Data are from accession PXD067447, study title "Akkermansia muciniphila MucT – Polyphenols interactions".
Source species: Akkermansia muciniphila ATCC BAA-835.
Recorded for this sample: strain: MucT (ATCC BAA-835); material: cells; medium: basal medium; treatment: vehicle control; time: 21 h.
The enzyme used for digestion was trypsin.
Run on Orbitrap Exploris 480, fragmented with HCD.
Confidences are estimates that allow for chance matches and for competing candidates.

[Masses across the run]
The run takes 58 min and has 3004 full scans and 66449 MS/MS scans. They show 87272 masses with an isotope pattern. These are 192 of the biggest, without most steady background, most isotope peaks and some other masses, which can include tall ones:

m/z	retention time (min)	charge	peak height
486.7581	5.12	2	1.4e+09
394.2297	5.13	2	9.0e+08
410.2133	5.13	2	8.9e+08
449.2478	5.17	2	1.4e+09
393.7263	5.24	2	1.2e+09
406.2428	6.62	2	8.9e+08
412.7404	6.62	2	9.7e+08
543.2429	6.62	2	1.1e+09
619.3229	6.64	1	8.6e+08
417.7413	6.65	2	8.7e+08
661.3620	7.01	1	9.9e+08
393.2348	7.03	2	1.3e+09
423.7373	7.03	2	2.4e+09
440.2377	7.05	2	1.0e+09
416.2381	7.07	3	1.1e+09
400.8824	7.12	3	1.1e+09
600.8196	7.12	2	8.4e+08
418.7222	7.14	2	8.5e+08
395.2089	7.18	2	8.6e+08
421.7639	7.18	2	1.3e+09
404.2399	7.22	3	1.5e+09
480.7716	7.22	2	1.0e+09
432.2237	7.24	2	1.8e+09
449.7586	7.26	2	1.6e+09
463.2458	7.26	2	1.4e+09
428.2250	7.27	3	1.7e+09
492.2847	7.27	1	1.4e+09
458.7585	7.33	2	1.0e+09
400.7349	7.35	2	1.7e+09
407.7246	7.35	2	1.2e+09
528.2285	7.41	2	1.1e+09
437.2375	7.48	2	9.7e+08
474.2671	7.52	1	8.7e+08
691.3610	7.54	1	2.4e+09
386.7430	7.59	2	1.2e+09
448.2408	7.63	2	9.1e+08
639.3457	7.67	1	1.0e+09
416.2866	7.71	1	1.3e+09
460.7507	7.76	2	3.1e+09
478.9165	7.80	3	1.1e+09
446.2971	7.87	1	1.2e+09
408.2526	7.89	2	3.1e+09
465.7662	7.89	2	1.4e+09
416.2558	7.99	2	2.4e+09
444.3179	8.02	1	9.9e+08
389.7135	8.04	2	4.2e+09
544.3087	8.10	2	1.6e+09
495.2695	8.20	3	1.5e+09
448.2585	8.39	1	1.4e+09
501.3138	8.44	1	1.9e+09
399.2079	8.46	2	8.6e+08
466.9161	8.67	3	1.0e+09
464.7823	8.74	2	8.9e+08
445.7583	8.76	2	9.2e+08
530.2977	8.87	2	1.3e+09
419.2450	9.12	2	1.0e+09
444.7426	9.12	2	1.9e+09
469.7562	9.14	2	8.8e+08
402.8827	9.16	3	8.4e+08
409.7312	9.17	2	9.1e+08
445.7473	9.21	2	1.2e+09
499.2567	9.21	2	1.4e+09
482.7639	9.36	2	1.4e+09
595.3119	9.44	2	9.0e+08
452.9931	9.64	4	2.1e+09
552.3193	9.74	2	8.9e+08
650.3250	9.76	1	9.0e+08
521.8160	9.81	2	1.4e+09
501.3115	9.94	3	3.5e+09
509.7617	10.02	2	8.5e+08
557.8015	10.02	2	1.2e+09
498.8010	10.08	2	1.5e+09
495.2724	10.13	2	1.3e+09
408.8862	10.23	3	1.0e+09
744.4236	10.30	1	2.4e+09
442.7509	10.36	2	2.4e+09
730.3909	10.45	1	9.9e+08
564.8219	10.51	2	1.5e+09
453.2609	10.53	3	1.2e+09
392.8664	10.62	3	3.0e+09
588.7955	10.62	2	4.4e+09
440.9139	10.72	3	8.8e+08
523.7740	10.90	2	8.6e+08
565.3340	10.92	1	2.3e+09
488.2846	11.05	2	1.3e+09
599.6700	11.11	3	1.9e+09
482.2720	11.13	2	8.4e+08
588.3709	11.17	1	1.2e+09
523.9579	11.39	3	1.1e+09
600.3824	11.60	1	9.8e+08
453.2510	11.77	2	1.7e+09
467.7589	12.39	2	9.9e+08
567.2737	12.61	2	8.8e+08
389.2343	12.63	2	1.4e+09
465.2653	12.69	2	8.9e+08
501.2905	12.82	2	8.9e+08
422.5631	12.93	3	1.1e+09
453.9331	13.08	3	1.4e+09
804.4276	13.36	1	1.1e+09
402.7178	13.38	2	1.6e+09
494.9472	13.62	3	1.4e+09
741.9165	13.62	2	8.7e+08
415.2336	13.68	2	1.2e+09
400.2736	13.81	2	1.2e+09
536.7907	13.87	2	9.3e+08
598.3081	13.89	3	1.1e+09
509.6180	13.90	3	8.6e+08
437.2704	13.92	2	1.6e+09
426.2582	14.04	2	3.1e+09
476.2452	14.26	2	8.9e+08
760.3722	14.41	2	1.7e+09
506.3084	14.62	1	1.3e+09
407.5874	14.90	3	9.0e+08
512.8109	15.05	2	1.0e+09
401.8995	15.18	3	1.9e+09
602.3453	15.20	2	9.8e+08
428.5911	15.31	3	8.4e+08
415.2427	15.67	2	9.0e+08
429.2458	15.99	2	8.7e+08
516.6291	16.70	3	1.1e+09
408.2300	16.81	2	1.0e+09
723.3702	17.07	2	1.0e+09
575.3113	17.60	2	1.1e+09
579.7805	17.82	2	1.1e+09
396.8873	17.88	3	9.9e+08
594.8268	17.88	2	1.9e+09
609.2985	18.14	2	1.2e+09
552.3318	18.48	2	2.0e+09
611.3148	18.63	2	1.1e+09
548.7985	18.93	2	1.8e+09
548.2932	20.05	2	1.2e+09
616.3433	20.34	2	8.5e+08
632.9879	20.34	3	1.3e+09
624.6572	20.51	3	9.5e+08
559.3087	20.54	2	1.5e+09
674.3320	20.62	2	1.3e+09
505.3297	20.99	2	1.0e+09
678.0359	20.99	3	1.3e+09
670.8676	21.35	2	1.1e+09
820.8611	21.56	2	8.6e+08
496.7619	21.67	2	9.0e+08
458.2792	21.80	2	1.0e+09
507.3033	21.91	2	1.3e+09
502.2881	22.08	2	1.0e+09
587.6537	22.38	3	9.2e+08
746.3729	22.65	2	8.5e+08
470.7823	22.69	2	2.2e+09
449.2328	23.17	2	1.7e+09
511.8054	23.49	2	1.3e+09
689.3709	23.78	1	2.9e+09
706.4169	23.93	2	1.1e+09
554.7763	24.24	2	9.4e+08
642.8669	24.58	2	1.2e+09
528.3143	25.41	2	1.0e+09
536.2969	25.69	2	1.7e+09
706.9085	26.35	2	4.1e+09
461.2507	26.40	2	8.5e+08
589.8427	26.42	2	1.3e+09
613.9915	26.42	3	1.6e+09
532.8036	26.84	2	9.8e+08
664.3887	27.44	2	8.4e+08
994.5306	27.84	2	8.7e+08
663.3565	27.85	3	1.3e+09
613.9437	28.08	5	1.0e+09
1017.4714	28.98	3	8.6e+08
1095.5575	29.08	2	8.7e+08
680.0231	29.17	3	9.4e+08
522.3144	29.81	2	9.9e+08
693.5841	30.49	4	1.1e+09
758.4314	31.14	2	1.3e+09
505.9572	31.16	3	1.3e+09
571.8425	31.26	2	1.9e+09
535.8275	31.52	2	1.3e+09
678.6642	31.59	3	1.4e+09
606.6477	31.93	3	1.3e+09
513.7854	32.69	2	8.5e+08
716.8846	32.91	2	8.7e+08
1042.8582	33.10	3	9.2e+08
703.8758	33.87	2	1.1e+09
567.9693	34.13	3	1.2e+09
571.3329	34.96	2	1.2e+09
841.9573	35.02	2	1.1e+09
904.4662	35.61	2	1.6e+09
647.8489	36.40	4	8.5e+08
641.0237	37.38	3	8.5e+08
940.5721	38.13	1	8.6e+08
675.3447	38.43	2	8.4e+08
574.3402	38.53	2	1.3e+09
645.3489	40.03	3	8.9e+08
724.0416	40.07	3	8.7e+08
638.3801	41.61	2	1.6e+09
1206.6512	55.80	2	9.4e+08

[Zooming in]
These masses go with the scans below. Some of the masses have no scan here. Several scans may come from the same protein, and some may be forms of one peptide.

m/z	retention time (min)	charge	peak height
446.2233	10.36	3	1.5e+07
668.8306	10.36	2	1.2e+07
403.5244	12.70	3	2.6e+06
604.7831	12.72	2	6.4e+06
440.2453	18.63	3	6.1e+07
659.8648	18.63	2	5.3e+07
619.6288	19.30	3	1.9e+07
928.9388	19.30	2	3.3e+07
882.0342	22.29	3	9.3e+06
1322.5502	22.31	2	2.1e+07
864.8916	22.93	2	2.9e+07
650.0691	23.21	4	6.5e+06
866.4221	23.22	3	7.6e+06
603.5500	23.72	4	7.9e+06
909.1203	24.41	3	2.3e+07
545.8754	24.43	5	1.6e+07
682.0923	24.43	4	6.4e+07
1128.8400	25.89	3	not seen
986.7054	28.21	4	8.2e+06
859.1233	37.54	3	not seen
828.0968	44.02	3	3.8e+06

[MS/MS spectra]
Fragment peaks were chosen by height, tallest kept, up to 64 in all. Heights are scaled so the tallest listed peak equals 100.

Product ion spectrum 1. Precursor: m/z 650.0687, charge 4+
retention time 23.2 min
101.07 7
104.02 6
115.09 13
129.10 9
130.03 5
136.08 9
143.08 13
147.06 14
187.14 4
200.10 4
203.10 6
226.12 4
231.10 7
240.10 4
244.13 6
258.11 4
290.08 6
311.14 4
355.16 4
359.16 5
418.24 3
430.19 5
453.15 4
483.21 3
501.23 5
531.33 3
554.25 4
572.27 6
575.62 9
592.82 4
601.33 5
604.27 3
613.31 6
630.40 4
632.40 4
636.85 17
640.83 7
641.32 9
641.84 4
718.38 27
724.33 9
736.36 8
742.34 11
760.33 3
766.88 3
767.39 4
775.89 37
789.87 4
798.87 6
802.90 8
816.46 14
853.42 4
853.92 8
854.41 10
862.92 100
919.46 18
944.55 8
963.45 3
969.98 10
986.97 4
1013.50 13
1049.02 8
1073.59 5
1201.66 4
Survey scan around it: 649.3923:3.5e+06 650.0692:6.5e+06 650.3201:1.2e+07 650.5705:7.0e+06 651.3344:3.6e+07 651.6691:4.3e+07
What each peak is: 418.24 y3, 531.33 y4, 630.40 y5, 816.46 y7, 944.55 y8, 1073.59 y9, 1201.66 y10, 601.33 y10²⁺, 636.85 y11²⁺, 718.38 y12²⁺, 775.89 y13²⁺, 862.92 y14²⁺, 575.62 y14³⁺, 919.46 y15²⁺, 613.31 y15³⁺, 969.98 y16²⁺, 1013.50 y17²⁺, 1049.02 y18²⁺, 143.08 b2, 244.13 b3, 501.23 b5, 572.27 b6, 129.10 y1-H2O, 592.82 y10-NH3²⁺, 767.39 y13-NH3²⁺, 853.92 y14-H2O²⁺, 854.41 y14-NH3²⁺, 226.12 b3-H2O, 355.16 b4-H2O, 554.25 b6-H2O, 742.34 b8-H2O, 115.09 a2, 200.10 internal QA, 203.10 internal TE-CO, 231.10 internal TE, 240.10 internal EQ-H2O, 258.11 internal EQ, 290.08 internal C[Propionamide]D, 359.16 internal TEQ, 430.19 internal ATEQ, 453.15 internal C[Propionamide]DY, 101.07 imm. Q, 136.08 imm. Y
Best hit: AATEQASTIC[Propionamide]DYAQEKGEVIRDK
Chance of being right: 90%
Protein: DUF883 domain-containing protein (Amuc_0162, B2ULW2)

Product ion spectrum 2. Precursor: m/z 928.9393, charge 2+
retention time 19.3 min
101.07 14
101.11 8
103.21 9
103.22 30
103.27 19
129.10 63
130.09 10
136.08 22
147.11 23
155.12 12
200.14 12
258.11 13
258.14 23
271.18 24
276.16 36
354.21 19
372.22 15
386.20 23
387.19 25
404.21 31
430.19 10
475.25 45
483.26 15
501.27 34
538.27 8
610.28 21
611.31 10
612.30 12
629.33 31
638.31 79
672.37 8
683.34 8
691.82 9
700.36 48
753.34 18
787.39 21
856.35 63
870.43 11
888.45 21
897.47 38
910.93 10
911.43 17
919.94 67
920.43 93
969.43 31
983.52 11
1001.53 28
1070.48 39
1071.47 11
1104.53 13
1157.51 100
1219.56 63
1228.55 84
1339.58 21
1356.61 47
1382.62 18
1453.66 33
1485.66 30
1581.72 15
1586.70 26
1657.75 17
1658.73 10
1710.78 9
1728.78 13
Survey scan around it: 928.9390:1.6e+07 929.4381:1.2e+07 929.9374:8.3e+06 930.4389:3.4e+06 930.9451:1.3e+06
What each peak is: 147.11 y1, 276.16 y2, 404.21 y3, 475.25 y4, 638.31 y5, 753.34 y6, 856.35 y7, 969.43 y8, 1070.48 y9, 1157.51 y10, 1228.55 y11, 1356.61 y12, 1485.66 y13, 1586.70 y14, 1657.75 y15, 1728.78 y16, 200.14 b2, 271.18 b3, 372.22 b4, 501.27 b5, 629.33 b6, 700.36 b7, 787.39 b8, 888.45 b9, 1001.53 b10, 1104.53 b11, 1219.56 b12, 610.28 b12²⁺, 1382.62 b13, 691.82 b13²⁺, 1453.66 b14, 1581.72 b15, 1710.78 b16, 129.10 y1-H2O, 130.09 y1-NH3, 258.14 y2-H2O, 386.20 y3-H2O, 387.19 y3-NH3, 1339.58 y12-NH3, 354.21 b4-H2O, 483.26 b5-H2O, 611.31 b6-H2O, 612.30 b6-NH3, 683.34 b7-NH3, 870.43 b9-H2O, 983.52 b10-H2O, 101.11 a1, 672.37 a7, 919.94 precursor-H2O²⁺, 920.43 precursor-NH3²⁺, 258.11 internal EQ, 430.19 internal ATEQ, 101.07 imm. Q, 136.08 imm. Y
Best hit: KAATEQASTICDYAQEK
Chance of being right: 99%
Protein: DUF883 domain-containing protein (Amuc_0162, B2ULW2)

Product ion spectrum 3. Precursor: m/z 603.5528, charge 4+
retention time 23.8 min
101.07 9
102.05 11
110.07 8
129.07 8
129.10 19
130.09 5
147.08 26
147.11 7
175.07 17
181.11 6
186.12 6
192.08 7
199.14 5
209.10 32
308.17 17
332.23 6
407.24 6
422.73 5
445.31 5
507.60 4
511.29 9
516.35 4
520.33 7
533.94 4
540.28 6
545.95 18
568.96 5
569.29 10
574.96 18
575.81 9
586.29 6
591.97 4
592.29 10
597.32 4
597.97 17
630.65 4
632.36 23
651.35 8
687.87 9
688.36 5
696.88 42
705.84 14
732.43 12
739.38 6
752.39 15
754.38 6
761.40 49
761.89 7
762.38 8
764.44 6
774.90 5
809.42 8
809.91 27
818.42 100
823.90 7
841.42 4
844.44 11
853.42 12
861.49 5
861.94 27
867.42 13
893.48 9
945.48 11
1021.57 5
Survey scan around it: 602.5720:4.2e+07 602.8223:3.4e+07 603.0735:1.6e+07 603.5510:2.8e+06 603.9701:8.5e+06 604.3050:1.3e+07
What each peak is: 705.84 y12²⁺, 762.38 y13²⁺, 101.07 imm. Q, 102.05 imm. E
Best hit: KAATEQASTICDYAQEKGEVIR
Chance of being right: 60%
Protein: DUF883 domain-containing protein (Amuc_0162, B2ULW2), if the peptide is right
Likely interfering peptide: AHVVLPFHKEMDAAQESALGKK, 4+, precursor 602.32. Ions: 147.11 y1, 209.10 b2, 308.17 b3, 332.23 y3, 407.24 b4, 445.31 y4, 520.33 b5, 732.43 y7, 764.44 b7

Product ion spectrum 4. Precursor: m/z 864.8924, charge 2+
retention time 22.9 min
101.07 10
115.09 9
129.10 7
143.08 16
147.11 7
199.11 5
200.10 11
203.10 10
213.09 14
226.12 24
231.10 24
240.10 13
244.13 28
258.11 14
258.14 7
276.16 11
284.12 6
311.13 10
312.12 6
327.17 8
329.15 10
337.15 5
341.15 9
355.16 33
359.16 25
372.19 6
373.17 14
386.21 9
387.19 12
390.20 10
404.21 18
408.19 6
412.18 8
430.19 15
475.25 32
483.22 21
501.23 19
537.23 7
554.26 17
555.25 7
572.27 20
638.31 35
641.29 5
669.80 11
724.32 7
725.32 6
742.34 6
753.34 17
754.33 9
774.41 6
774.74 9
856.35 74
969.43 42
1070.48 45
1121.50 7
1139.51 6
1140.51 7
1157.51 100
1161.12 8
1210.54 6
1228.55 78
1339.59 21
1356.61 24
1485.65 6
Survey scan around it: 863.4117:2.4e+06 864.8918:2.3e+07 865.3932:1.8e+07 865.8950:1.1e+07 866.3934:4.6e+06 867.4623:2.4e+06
Against scan 2, the neutral mass is about 128.09 Da lighter. Shared peaks include that scan's y6, y7, y8, y9, y10, y11, y12 and y13. Moved by the same mass: that scan's b3 to 143.08 (b2 here), b4 to 244.13 (b3 here), b5 to 373.17 (b4 here), b6 to 501.23 (b5 here), b7 to 572.27 (b6 here).
What each peak is: 147.11 y1, 276.16 y2, 404.21 y3, 475.25 y4, 638.31 y5, 753.34 y6, 856.35 y7, 969.43 y8, 1070.48 y9, 1157.51 y10, 1228.55 y11, 1356.61 y12, 1485.65 y13, 143.08 b2, 244.13 b3, 373.17 b4, 501.23 b5, 572.27 b6, 129.10 y1-H2O, 258.14 y2-H2O, 386.21 y3-H2O, 387.19 y3-NH3, 1139.51 y10-H2O, 1210.54 y11-H2O, 1339.59 y12-NH3, 669.80 y12-H2O²⁺, 226.12 b3-H2O, 355.16 b4-H2O, 483.22 b5-H2O, 554.26 b6-H2O, 641.29 b7-H2O, 742.34 b8-H2O, 115.09 a2, 200.10 internal QA, 203.10 internal TE-CO, 213.09 internal TE-H2O, 231.10 internal TE, 240.10 internal EQ-H2O, 258.11 internal EQ, 311.13 internal EQA-H2O, 329.15 internal EQA, 341.15 internal TEQ-H2O, 359.16 internal TEQ, 430.19 internal ATEQ, 101.07 imm. Q, 1140.51 y10-H2O M+1
Best hit: AATEQASTICDYAQEK
Chance of being right: 99%
Protein: DUF883 domain-containing protein (Amuc_0162, B2ULW2)

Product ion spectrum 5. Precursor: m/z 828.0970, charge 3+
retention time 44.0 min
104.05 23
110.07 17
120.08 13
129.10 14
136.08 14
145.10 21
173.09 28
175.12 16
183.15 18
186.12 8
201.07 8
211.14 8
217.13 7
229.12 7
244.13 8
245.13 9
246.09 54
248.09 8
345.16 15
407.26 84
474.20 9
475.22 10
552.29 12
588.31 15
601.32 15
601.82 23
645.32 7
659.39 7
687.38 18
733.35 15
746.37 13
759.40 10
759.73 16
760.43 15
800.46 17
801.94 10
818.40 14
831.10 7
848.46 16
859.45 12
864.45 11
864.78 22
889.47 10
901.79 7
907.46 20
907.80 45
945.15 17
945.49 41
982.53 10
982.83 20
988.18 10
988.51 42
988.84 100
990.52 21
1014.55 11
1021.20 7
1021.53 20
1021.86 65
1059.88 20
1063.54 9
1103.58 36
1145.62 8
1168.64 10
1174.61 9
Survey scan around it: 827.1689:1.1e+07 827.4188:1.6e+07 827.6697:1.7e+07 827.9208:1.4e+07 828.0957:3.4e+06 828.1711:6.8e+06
What each peak is: 175.12 y1, 475.22 y4, 588.31 y5, 687.38 y6, 800.46 y7, 1014.55 y9, 848.46 b7, 1145.62 b10, 110.07 imm. H, 136.08 imm. Y
Best hit: NLLQHELPSLYGCDVLVLNDAR
Chance of being right: 90%
Protein: ABC transporter permease (Amuc_0357, B2UMZ0)

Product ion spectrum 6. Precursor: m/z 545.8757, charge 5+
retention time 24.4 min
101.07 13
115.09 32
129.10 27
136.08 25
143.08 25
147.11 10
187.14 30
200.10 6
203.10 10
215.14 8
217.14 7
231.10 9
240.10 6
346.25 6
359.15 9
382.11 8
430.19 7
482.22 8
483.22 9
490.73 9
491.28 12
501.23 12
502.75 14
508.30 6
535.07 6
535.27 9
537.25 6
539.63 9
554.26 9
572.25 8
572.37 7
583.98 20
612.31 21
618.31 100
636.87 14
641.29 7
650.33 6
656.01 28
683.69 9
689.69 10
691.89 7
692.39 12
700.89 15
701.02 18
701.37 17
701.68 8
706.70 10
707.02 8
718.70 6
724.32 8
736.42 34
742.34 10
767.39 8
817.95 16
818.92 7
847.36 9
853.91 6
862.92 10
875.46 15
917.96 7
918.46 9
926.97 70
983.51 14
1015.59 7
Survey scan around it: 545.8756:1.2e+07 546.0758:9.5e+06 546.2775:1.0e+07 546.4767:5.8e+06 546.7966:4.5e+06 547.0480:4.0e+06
Relative to scan 4, this peptide measures about 996.57 Da heavier. The peaks in common include that scan's b2, b5 and y1.
What each peak is: 147.11 y1, 346.25 y3, 1015.59 y9, 508.30 y9²⁺, 636.87 y11²⁺, 700.89 y12²⁺, 736.42 y13²⁺, 491.28 y13³⁺, 817.95 y14²⁺, 875.46 y15²⁺, 583.98 y15³⁺, 926.97 y16²⁺, 618.31 y16³⁺, 983.51 y17²⁺, 656.01 y17³⁺, 689.69 y18³⁺, 718.70 y19³⁺, 143.08 b2, 501.23 b5, 129.10 y1-H2O, 691.89 y12-H2O²⁺, 692.39 y12-NH3²⁺, 917.96 y16-H2O²⁺, 918.46 y16-NH3²⁺, 483.22 b5-H2O, 554.26 b6-H2O, 641.29 b7-H2O, 742.34 b8-H2O, 115.09 a2, 187.14 internal TI-CO, 200.10 internal QA, 203.10 internal TE-CO, 215.14 internal TI, 231.10 internal TE, 359.15 internal TEQ, 382.11 internal CDY, 430.19 internal ATEQ, 101.07 imm. Q, 136.08 imm. Y
Best hit: AATEQASTICDYAQEKGEVIRDKAK
Chance of being right: 99%
Protein: DUF883 domain-containing protein (Amuc_0162, B2ULW2)

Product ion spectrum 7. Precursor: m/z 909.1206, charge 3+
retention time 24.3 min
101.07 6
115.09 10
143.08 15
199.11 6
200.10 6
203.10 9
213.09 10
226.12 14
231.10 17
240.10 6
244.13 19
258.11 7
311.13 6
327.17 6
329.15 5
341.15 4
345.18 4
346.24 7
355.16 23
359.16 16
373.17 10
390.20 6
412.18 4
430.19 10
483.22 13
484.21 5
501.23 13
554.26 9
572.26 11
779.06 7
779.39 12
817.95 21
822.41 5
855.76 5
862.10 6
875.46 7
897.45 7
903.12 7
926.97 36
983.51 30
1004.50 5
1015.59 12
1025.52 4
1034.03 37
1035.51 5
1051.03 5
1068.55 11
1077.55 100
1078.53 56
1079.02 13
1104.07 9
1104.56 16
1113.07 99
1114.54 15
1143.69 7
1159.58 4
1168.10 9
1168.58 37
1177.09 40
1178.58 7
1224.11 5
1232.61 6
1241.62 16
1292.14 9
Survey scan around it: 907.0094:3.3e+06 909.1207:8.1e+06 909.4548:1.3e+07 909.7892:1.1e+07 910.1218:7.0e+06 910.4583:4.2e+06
The same neutral mass as scan 6, at another charge and at about the same time. Shared peaks include scan 6's b2, b5, y3, y9, y14²⁺, y15²⁺, y16²⁺ and y17²⁺.
What each peak is: 346.24 y3, 1015.59 y9, 1143.69 y10, 817.95 y14²⁺, 875.46 y15²⁺, 926.97 y16²⁺, 983.51 y17²⁺, 1034.03 y18²⁺, 1077.55 y19²⁺, 1113.07 y20²⁺, 1177.09 y21²⁺, 1241.62 y22²⁺, 1292.14 y23²⁺, 143.08 b2, 244.13 b3, 373.17 b4, 501.23 b5, 572.26 b6, 1025.52 y18-NH3²⁺, 1068.55 y19-H2O²⁺, 1104.07 y20-H2O²⁺, 1104.56 y20-NH3²⁺, 1168.10 y21-H2O²⁺, 1168.58 y21-NH3²⁺, 1232.61 y22-H2O²⁺, 226.12 b3-H2O, 355.16 b4-H2O, 483.22 b5-H2O, 554.26 b6-H2O, 115.09 a2, 345.18 a4, 903.12 precursor-H2O³⁺, 200.10 internal QA, 203.10 internal TE-CO, 213.09 internal TE-H2O, 231.10 internal TE, 240.10 internal EQ-H2O, 258.11 internal EQ, 311.13 internal EQA-H2O, 329.15 internal EQA, 341.15 internal TEQ-H2O, 359.16 internal TEQ, 430.19 internal ATEQ, 101.07 imm. Q
Best hit: AATEQASTICDYAQEKGEVIRDKAK
Chance of being right: 99%
Protein: DUF883 domain-containing protein (Amuc_0162, B2ULW2)

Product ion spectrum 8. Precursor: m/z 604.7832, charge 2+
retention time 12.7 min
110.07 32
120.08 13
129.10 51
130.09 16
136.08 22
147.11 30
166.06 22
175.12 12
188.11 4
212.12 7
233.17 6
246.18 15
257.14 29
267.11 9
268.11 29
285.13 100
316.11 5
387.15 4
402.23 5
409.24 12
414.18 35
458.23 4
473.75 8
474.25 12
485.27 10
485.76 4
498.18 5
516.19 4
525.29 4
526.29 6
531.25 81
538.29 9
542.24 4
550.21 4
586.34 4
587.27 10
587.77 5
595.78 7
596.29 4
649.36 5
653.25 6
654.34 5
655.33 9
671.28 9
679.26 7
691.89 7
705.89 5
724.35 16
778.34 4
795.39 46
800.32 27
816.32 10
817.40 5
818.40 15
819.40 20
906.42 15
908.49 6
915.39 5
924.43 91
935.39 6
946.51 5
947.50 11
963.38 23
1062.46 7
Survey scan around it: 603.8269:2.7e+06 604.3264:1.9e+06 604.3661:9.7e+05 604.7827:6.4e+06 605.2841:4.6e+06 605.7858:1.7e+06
What each peak is: 147.11 y1, 246.18 y2, 409.24 y3, 538.29 y4, 724.35 y6, 795.39 y7, 924.43 y8, 531.25 y9²⁺, 285.13 b2, 414.18 b3, 671.28 b6, 800.32 b7, 963.38 b8, 1062.46 b9, 129.10 y1-H2O, 130.09 y1-NH3, 906.42 y8-H2O, 257.14 a2, 935.39 a8, 595.78 precursor-H2O²⁺, 267.11 internal HE, 316.11 internal GEE, 387.15 internal EAGE, 110.07 imm. H, 120.08 imm. F, 136.08 imm. Y
Best hit: FHEAGEEYVK
Chance of being right: 99%
Protein: DUF883 domain-containing protein (Amuc_0162, B2ULW2)

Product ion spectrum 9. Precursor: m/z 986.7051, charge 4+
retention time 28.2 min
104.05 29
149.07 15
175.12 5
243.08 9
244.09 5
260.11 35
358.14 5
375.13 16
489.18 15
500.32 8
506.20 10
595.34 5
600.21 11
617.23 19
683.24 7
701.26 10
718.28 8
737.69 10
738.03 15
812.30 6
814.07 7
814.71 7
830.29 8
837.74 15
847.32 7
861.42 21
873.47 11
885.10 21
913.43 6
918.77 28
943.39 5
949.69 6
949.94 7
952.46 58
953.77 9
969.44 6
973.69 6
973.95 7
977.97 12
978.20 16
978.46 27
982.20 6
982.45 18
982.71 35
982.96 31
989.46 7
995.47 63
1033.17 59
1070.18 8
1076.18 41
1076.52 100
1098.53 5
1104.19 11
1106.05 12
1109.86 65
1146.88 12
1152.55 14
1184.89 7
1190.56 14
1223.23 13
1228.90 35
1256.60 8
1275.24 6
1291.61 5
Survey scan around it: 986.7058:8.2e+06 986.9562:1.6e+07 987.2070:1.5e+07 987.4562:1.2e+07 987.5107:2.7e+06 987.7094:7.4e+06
What each peak is: 175.12 y1, 595.34 y10²⁺, 1106.05 y20²⁺, 737.69 y20³⁺, 837.74 y23³⁺, 1291.61 y24²⁺, 861.42 y24³⁺, 885.10 y25³⁺, 918.77 y26³⁺, 952.46 y27³⁺, 995.47 y28³⁺, 1033.17 y29³⁺, 1076.18 y30³⁺, 1109.86 y31³⁺, 1152.55 y32³⁺, 1190.56 y33³⁺, 1228.90 y34³⁺, 260.11 b2, 375.13 b3, 489.18 b4, 617.23 b5, 718.28 b6, 847.32 b7, 243.08 b2-NH3, 600.21 b5-NH3, 701.26 b6-NH3, 830.29 b7-NH3, 943.39 b8-NH3, 982.20 precursor-H2O⁴⁺, 982.45 precursor-NH3⁴⁺, 244.09 internal QD, 104.05 imm. M, 738.03 y20³⁺ M+1, 982.71 precursor-NH3⁴⁺ M+1, 982.96 precursor-NH3⁴⁺ M+2, 1076.52 y30³⁺ M+1
Best hit: MQDNQTELETTAAANDTSCSCPSARELAVTRFQQAR
Chance of being right: 90%
Protein: DUF883 domain-containing protein (Amuc_0162, B2ULW2)

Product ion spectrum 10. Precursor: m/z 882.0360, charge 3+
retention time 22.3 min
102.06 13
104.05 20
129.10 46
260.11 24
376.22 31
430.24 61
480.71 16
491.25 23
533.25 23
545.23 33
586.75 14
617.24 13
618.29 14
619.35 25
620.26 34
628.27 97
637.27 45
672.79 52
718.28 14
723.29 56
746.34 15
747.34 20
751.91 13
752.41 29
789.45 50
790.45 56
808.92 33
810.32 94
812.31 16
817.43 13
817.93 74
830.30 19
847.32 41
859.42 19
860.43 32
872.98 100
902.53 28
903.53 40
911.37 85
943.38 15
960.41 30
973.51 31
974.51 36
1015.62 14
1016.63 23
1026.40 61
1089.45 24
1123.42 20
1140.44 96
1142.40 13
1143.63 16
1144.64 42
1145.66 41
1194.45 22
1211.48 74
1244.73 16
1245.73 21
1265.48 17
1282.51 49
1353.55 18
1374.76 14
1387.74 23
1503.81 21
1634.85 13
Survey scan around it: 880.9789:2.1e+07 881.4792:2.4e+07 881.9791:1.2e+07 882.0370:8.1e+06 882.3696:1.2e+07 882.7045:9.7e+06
Against scan 9, this peptide measures about 1299.71 Da lighter. Recurring here: that scan's b2, b5, b6 and b7.
What each peak is: 430.24 y4, 533.25 y5, 723.29 y7, 810.32 y8, 911.37 y9, 1026.40 y10, 1140.44 y11, 1211.48 y12, 1282.51 y13, 1353.55 y14, 260.11 b2, 617.24 b5, 718.28 b6, 847.32 b7, 960.41 b8, 1089.45 b9, 1123.42 y11-NH3, 1194.45 y12-NH3, 1265.48 y13-NH3, 830.30 b7-NH3, 943.38 b8-NH3, 102.06 imm. E, 104.05 imm. M
Best hit: MQDNQTELETTAAANDTSCSCPSAR
Chance of being right: 99%
Protein: DUF883 domain-containing protein (Amuc_0162, B2ULW2)
Likely interfering peptide: KMEEVEIIGIKDTQK, 2+, precursor 880.98. Ions: 376.22 y3, 491.25 y4, 746.34 b6, 789.45 y7, 859.42 b7, 902.53 y8

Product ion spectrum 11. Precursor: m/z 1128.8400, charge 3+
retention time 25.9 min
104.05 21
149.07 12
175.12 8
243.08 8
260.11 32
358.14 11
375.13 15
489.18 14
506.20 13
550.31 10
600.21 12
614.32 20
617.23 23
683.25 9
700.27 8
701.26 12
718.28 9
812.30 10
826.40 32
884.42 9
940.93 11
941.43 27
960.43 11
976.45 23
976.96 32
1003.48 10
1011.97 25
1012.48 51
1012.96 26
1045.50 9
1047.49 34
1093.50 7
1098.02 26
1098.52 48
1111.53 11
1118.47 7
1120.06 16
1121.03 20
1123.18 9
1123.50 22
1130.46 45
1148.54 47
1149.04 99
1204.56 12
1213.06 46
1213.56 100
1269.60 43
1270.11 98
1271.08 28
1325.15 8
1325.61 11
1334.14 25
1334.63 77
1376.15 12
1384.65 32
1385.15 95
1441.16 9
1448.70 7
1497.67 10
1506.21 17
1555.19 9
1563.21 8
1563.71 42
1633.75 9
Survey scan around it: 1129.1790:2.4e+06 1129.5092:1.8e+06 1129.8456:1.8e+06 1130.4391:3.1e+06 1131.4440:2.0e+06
Against scan 9, the neutral mass is about 559.29 Da lighter. Shared peaks include scan 9's b2, b3, b4, b5, b6 and y1. Moved by the same mass, divided by the ion's charge: that scan's y20²⁺ to 826.40 (y15²⁺ here), y24²⁺ to 1011.97 (y19²⁺ here).
What each peak is: 175.12 y1, 550.31 y10²⁺, 826.40 y15²⁺, 940.93 y17²⁺, 976.45 y18²⁺, 1011.97 y19²⁺, 1047.49 y20²⁺, 1098.02 y21²⁺, 1148.54 y22²⁺, 1213.06 y23²⁺, 1269.60 y24²⁺, 1334.14 y25²⁺, 1384.65 y26²⁺, 1448.70 y27²⁺, 1563.21 y29²⁺, 260.11 b2, 375.13 b3, 489.18 b4, 617.23 b5, 718.28 b6, 1555.19 b29²⁺, 1204.56 y23-NH3²⁺, 1325.61 y25-NH3²⁺, 1376.15 y26-NH3²⁺, 243.08 b2-NH3, 600.21 b5-NH3, 700.27 b6-H2O, 701.26 b6-NH3, 1123.18 precursor-NH3³⁺, 358.14 internal QDN, 104.05 imm. M, 976.96 y18²⁺ M+1, 1012.48 y19²⁺ M+1, 1098.52 y21²⁺ M+1, 1149.04 y22²⁺ M+1, 1213.56 y23²⁺ M+1, 1270.11 y24²⁺ M+1, 1334.63 y25²⁺ M+1, 1385.15 y26²⁺ M+1
Best hit: MQDNQTELETTAAANDTSC[Propionamide]SCPSARELAVTR
Chance of being right: 65%
Protein: DUF883 domain-containing protein (Amuc_0162, B2ULW2), if the peptide is right

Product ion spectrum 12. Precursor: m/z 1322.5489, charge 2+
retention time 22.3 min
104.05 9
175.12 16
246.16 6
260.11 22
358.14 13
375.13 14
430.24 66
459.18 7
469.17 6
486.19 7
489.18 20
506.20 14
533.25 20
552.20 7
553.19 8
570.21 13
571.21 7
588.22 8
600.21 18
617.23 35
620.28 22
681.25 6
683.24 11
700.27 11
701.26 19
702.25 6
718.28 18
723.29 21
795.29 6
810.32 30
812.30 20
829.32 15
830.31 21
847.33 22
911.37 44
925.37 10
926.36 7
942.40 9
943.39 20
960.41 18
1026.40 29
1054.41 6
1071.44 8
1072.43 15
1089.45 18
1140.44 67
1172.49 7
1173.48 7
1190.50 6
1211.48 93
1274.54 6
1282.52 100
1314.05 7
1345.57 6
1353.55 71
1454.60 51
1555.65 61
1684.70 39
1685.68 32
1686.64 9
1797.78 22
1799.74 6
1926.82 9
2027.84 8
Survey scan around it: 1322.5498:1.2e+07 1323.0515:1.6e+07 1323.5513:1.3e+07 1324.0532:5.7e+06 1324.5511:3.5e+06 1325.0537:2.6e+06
Same neutral mass as scan 10, in a different charge state and at about the same time. Shared peaks include scan 10's y7, y8, y9, y10, y11, y12, y13 and y14.
What each peak is: 175.12 y1, 246.16 y2, 430.24 y4, 533.25 y5, 620.28 y6, 723.29 y7, 810.32 y8, 911.37 y9, 1026.40 y10, 1140.44 y11, 1211.48 y12, 1282.52 y13, 1353.55 y14, 1454.60 y15, 1555.65 y16, 1684.70 y17, 1797.78 y18, 1926.82 y19, 260.11 b2, 375.13 b3, 489.18 b4, 617.23 b5, 718.28 b6, 847.33 b7, 960.41 b8, 1089.45 b9, 1190.50 b10, 600.21 b5-NH3, 700.27 b6-H2O, 701.26 b6-NH3, 829.32 b7-H2O, 830.31 b7-NH3, 942.40 b8-H2O, 943.39 b8-NH3, 1071.44 b9-H2O, 1072.43 b9-NH3, 1172.49 b10-H2O, 1173.48 b10-NH3, 358.14 internal QDN, 459.18 internal DNQT, 486.19 internal QDNQ, 104.05 imm. M
Best hit: MQDNQTELETTAAANDTSCSCPSAR
Chance of being right: 99%
Protein: DUF883 domain-containing protein (Amuc_0162, B2ULW2)

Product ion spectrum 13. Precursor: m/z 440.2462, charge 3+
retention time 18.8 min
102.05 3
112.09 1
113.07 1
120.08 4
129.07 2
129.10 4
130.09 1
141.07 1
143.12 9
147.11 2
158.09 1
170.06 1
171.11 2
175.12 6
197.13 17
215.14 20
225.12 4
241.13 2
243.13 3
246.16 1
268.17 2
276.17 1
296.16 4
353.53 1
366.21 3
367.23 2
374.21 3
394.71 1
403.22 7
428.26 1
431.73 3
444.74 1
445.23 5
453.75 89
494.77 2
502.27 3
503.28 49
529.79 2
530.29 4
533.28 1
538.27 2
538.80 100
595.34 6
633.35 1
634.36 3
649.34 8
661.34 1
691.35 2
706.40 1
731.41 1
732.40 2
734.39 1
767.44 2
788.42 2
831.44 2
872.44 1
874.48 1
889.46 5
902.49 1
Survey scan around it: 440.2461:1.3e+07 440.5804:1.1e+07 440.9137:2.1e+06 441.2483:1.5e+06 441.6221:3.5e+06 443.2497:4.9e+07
What each peak is: 175.12 y1, 246.16 y2, 374.21 y3, 502.27 y4, 649.34 y5, 403.22 y6²⁺, 453.75 y7²⁺, 503.28 y8²⁺, 538.80 y9²⁺, 595.34 y10²⁺, 243.13 b2, 158.09 y1-NH3, 788.42 y6-NH3, 394.71 y6-NH3²⁺, 889.46 y7-NH3, 444.74 y7-H2O²⁺, 445.23 y7-NH3²⁺, 494.77 y8-NH3²⁺, 529.79 y9-H2O²⁺, 530.29 y9-NH3²⁺, 225.12 b2-H2O, 296.16 b3-H2O, 102.05 a1, 215.14 a2, 143.12 internal AV-CO, 171.11 internal AV, 533.28 internal TRFQ, 112.09 imm. R-NH3, 120.08 imm. F
Best hit: ELAVTRFQQAR
Chance of being right: 99%
Protein: DUF883 domain-containing protein (Amuc_0162, B2ULW2)

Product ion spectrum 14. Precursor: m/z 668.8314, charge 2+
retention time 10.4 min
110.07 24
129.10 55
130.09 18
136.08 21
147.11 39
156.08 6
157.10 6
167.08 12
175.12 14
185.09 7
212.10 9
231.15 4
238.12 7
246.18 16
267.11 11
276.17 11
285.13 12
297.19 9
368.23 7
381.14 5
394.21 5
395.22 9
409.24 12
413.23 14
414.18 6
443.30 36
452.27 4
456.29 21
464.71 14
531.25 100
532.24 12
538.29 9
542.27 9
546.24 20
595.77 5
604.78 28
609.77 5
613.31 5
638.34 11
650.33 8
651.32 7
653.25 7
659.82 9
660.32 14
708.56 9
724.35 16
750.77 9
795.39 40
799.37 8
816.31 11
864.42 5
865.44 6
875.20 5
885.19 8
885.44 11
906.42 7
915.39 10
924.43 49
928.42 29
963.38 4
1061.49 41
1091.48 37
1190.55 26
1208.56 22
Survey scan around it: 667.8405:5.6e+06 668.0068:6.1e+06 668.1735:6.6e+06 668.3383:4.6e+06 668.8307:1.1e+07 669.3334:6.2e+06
Compared with scan 8, this peptide measures about 128.10 Da heavier. Shared peaks include scan 8's y1, y2, y3, y4, y6, y7, y8 and y9²⁺. Shifted by that mass: that scan's b2 to 413.23 (b3 here), b3 to 542.27 (b4 here), b6 to 799.37 (b7 here), b7 to 928.42 (b8 here), b8 to 1091.48 (b9 here).
What each peak is: 147.11 y1, 246.18 y2, 409.24 y3, 538.29 y4, 724.35 y6, 795.39 y7, 924.43 y8, 1061.49 y9, 531.25 y9²⁺, 1208.56 y10, 604.78 y10²⁺, 276.17 b2, 413.23 b3, 542.27 b4, 613.31 b5, 799.37 b7, 928.42 b8, 464.71 b8²⁺, 1091.48 b9, 546.24 b9²⁺, 1190.55 b10, 595.77 b10²⁺, 129.10 y1-H2O, 130.09 y1-NH3, 906.42 y8-H2O, 395.22 b3-H2O, 659.82 precursor-H2O²⁺, 660.32 precursor-NH3²⁺, 267.11 internal HE, 285.13 internal FH, 414.18 internal FHE, 110.07 imm. H, 136.08 imm. Y
Best hit: KFHEAGEEYVK
Chance of being right: 99%
Protein: DUF883 domain-containing protein (Amuc_0162, B2ULW2)

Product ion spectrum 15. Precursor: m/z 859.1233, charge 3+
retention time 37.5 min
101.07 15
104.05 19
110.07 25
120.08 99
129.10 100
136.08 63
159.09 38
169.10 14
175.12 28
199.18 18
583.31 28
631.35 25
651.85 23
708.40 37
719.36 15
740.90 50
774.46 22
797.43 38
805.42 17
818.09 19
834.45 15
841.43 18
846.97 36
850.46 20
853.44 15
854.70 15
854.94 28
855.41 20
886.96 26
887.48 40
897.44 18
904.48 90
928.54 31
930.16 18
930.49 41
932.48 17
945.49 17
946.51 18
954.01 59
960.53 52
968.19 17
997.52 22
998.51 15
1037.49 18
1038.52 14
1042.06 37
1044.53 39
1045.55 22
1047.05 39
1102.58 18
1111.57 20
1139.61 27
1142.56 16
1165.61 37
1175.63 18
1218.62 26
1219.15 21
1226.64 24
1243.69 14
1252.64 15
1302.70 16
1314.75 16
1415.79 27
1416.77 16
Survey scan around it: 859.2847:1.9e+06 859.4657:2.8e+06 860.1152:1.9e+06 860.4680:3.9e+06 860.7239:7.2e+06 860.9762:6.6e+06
What each peak is: no assignments
Best hit: unknown

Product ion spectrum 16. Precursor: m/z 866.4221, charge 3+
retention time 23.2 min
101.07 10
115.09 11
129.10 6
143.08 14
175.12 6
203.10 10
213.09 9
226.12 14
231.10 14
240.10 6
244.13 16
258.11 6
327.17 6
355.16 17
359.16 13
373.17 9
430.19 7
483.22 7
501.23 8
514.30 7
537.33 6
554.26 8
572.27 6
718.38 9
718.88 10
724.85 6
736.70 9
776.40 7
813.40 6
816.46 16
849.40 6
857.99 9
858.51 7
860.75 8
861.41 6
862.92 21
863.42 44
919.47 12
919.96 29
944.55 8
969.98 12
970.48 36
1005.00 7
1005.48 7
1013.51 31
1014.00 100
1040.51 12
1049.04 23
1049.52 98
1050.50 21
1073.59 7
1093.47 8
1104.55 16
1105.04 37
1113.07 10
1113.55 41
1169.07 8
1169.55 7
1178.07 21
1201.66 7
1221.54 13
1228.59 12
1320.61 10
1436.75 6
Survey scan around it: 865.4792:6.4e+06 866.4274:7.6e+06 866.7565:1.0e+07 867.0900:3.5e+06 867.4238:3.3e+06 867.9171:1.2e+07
Same neutral mass as scan 1, in a different charge state and at about the same time. Recurring here: that scan's y8, y9, y10, y12²⁺, y14²⁺, y15²⁺, y16²⁺ and y17²⁺.
What each peak is: 816.46 y7, 944.55 y8, 1073.59 y9, 1201.66 y10, 718.38 y12²⁺, 862.92 y14²⁺, 919.47 y15²⁺, 969.98 y16²⁺, 1013.51 y17²⁺, 143.08 b2, 244.13 b3, 373.17 b4, 501.23 b5, 572.27 b6, 129.10 y1-H2O, 514.30 y4-NH3, 1005.00 y17-NH3²⁺, 1040.51 y18-NH3²⁺, 1104.55 y19-NH3²⁺, 1169.07 y20-NH3²⁺, 226.12 b3-H2O, 355.16 b4-H2O, 483.22 b5-H2O, 554.26 b6-H2O, 115.09 a2, 860.75 precursor-NH3³⁺, 359.16 internal TEQ, 430.19 internal ATEQ, 101.07 imm. Q, 718.88 y12²⁺ M+1, 863.42 y14²⁺ M+1
Best hit: AATEQASTIC[Propionamide]DYAQEKGEVIRDK
Chance of being right: 75%
Protein: DUF883 domain-containing protein (Amuc_0162, B2ULW2), if the peptide is right

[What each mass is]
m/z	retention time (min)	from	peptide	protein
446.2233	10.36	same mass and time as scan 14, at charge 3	KFHEAGEEYVK	DUF883 domain-containing protein (B2ULW2)
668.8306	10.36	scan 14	KFHEAGEEYVK	DUF883 domain-containing protein (B2ULW2)
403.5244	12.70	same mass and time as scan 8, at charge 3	FHEAGEEYVK	DUF883 domain-containing protein (B2ULW2)
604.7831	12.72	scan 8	FHEAGEEYVK	DUF883 domain-containing protein (B2ULW2)
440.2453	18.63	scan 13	ELAVTRFQQAR	DUF883 domain-containing protein (B2ULW2)
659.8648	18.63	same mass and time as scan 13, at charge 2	ELAVTRFQQAR	DUF883 domain-containing protein (B2ULW2)
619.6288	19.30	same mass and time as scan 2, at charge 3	KAATEQASTICDYAQEK	DUF883 domain-containing protein (B2ULW2)
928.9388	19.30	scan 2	KAATEQASTICDYAQEK	DUF883 domain-containing protein (B2ULW2)
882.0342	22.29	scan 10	MQDNQTELETTAAANDTSCSCPSAR	DUF883 domain-containing protein (B2ULW2)
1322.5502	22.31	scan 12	MQDNQTELETTAAANDTSCSCPSAR	DUF883 domain-containing protein (B2ULW2)
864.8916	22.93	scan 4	AATEQASTICDYAQEK	DUF883 domain-containing protein (B2ULW2)
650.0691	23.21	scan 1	AATEQASTIC[Propionamide]DYAQEKGEVIRDK	DUF883 domain-containing protein (B2ULW2)
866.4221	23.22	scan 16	AATEQASTIC[Propionamide]DYAQEKGEVIRDK (uncertain)	DUF883 domain-containing protein (B2ULW2), if the peptide is right
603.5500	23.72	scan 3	KAATEQASTICDYAQEKGEVIR (uncertain)	DUF883 domain-containing protein (B2ULW2), if the peptide is right
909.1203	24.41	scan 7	AATEQASTICDYAQEKGEVIRDKAK	DUF883 domain-containing protein (B2ULW2)
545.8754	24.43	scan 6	AATEQASTICDYAQEKGEVIRDKAK	DUF883 domain-containing protein (B2ULW2)
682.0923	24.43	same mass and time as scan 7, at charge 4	AATEQASTICDYAQEKGEVIRDKAK	DUF883 domain-containing protein (B2ULW2)
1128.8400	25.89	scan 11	MQDNQTELETTAAANDTSC[Propionamide]SCPSARELAVTR (uncertain)	DUF883 domain-containing protein (B2ULW2), if the peptide is right
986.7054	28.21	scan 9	MQDNQTELETTAAANDTSCSCPSARELAVTRFQQAR	DUF883 domain-containing protein (B2ULW2)
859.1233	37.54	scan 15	no label	-
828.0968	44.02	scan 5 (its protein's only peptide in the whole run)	NLLQHELPSLYGCDVLVLNDAR	ABC transporter permease (B2UMZ0) (rests on one peptide)

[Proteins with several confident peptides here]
- Scans 1, 2, 4, 6, 7, 8, 9, 10, 12, 13 and 14: 9 peptides of DUF883 domain-containing protein (Amuc_0162, B2ULW2). These scans cover residues 1-36 and 48-84 of its 108 residues. Scans 3, 11 and 16 may belong here too.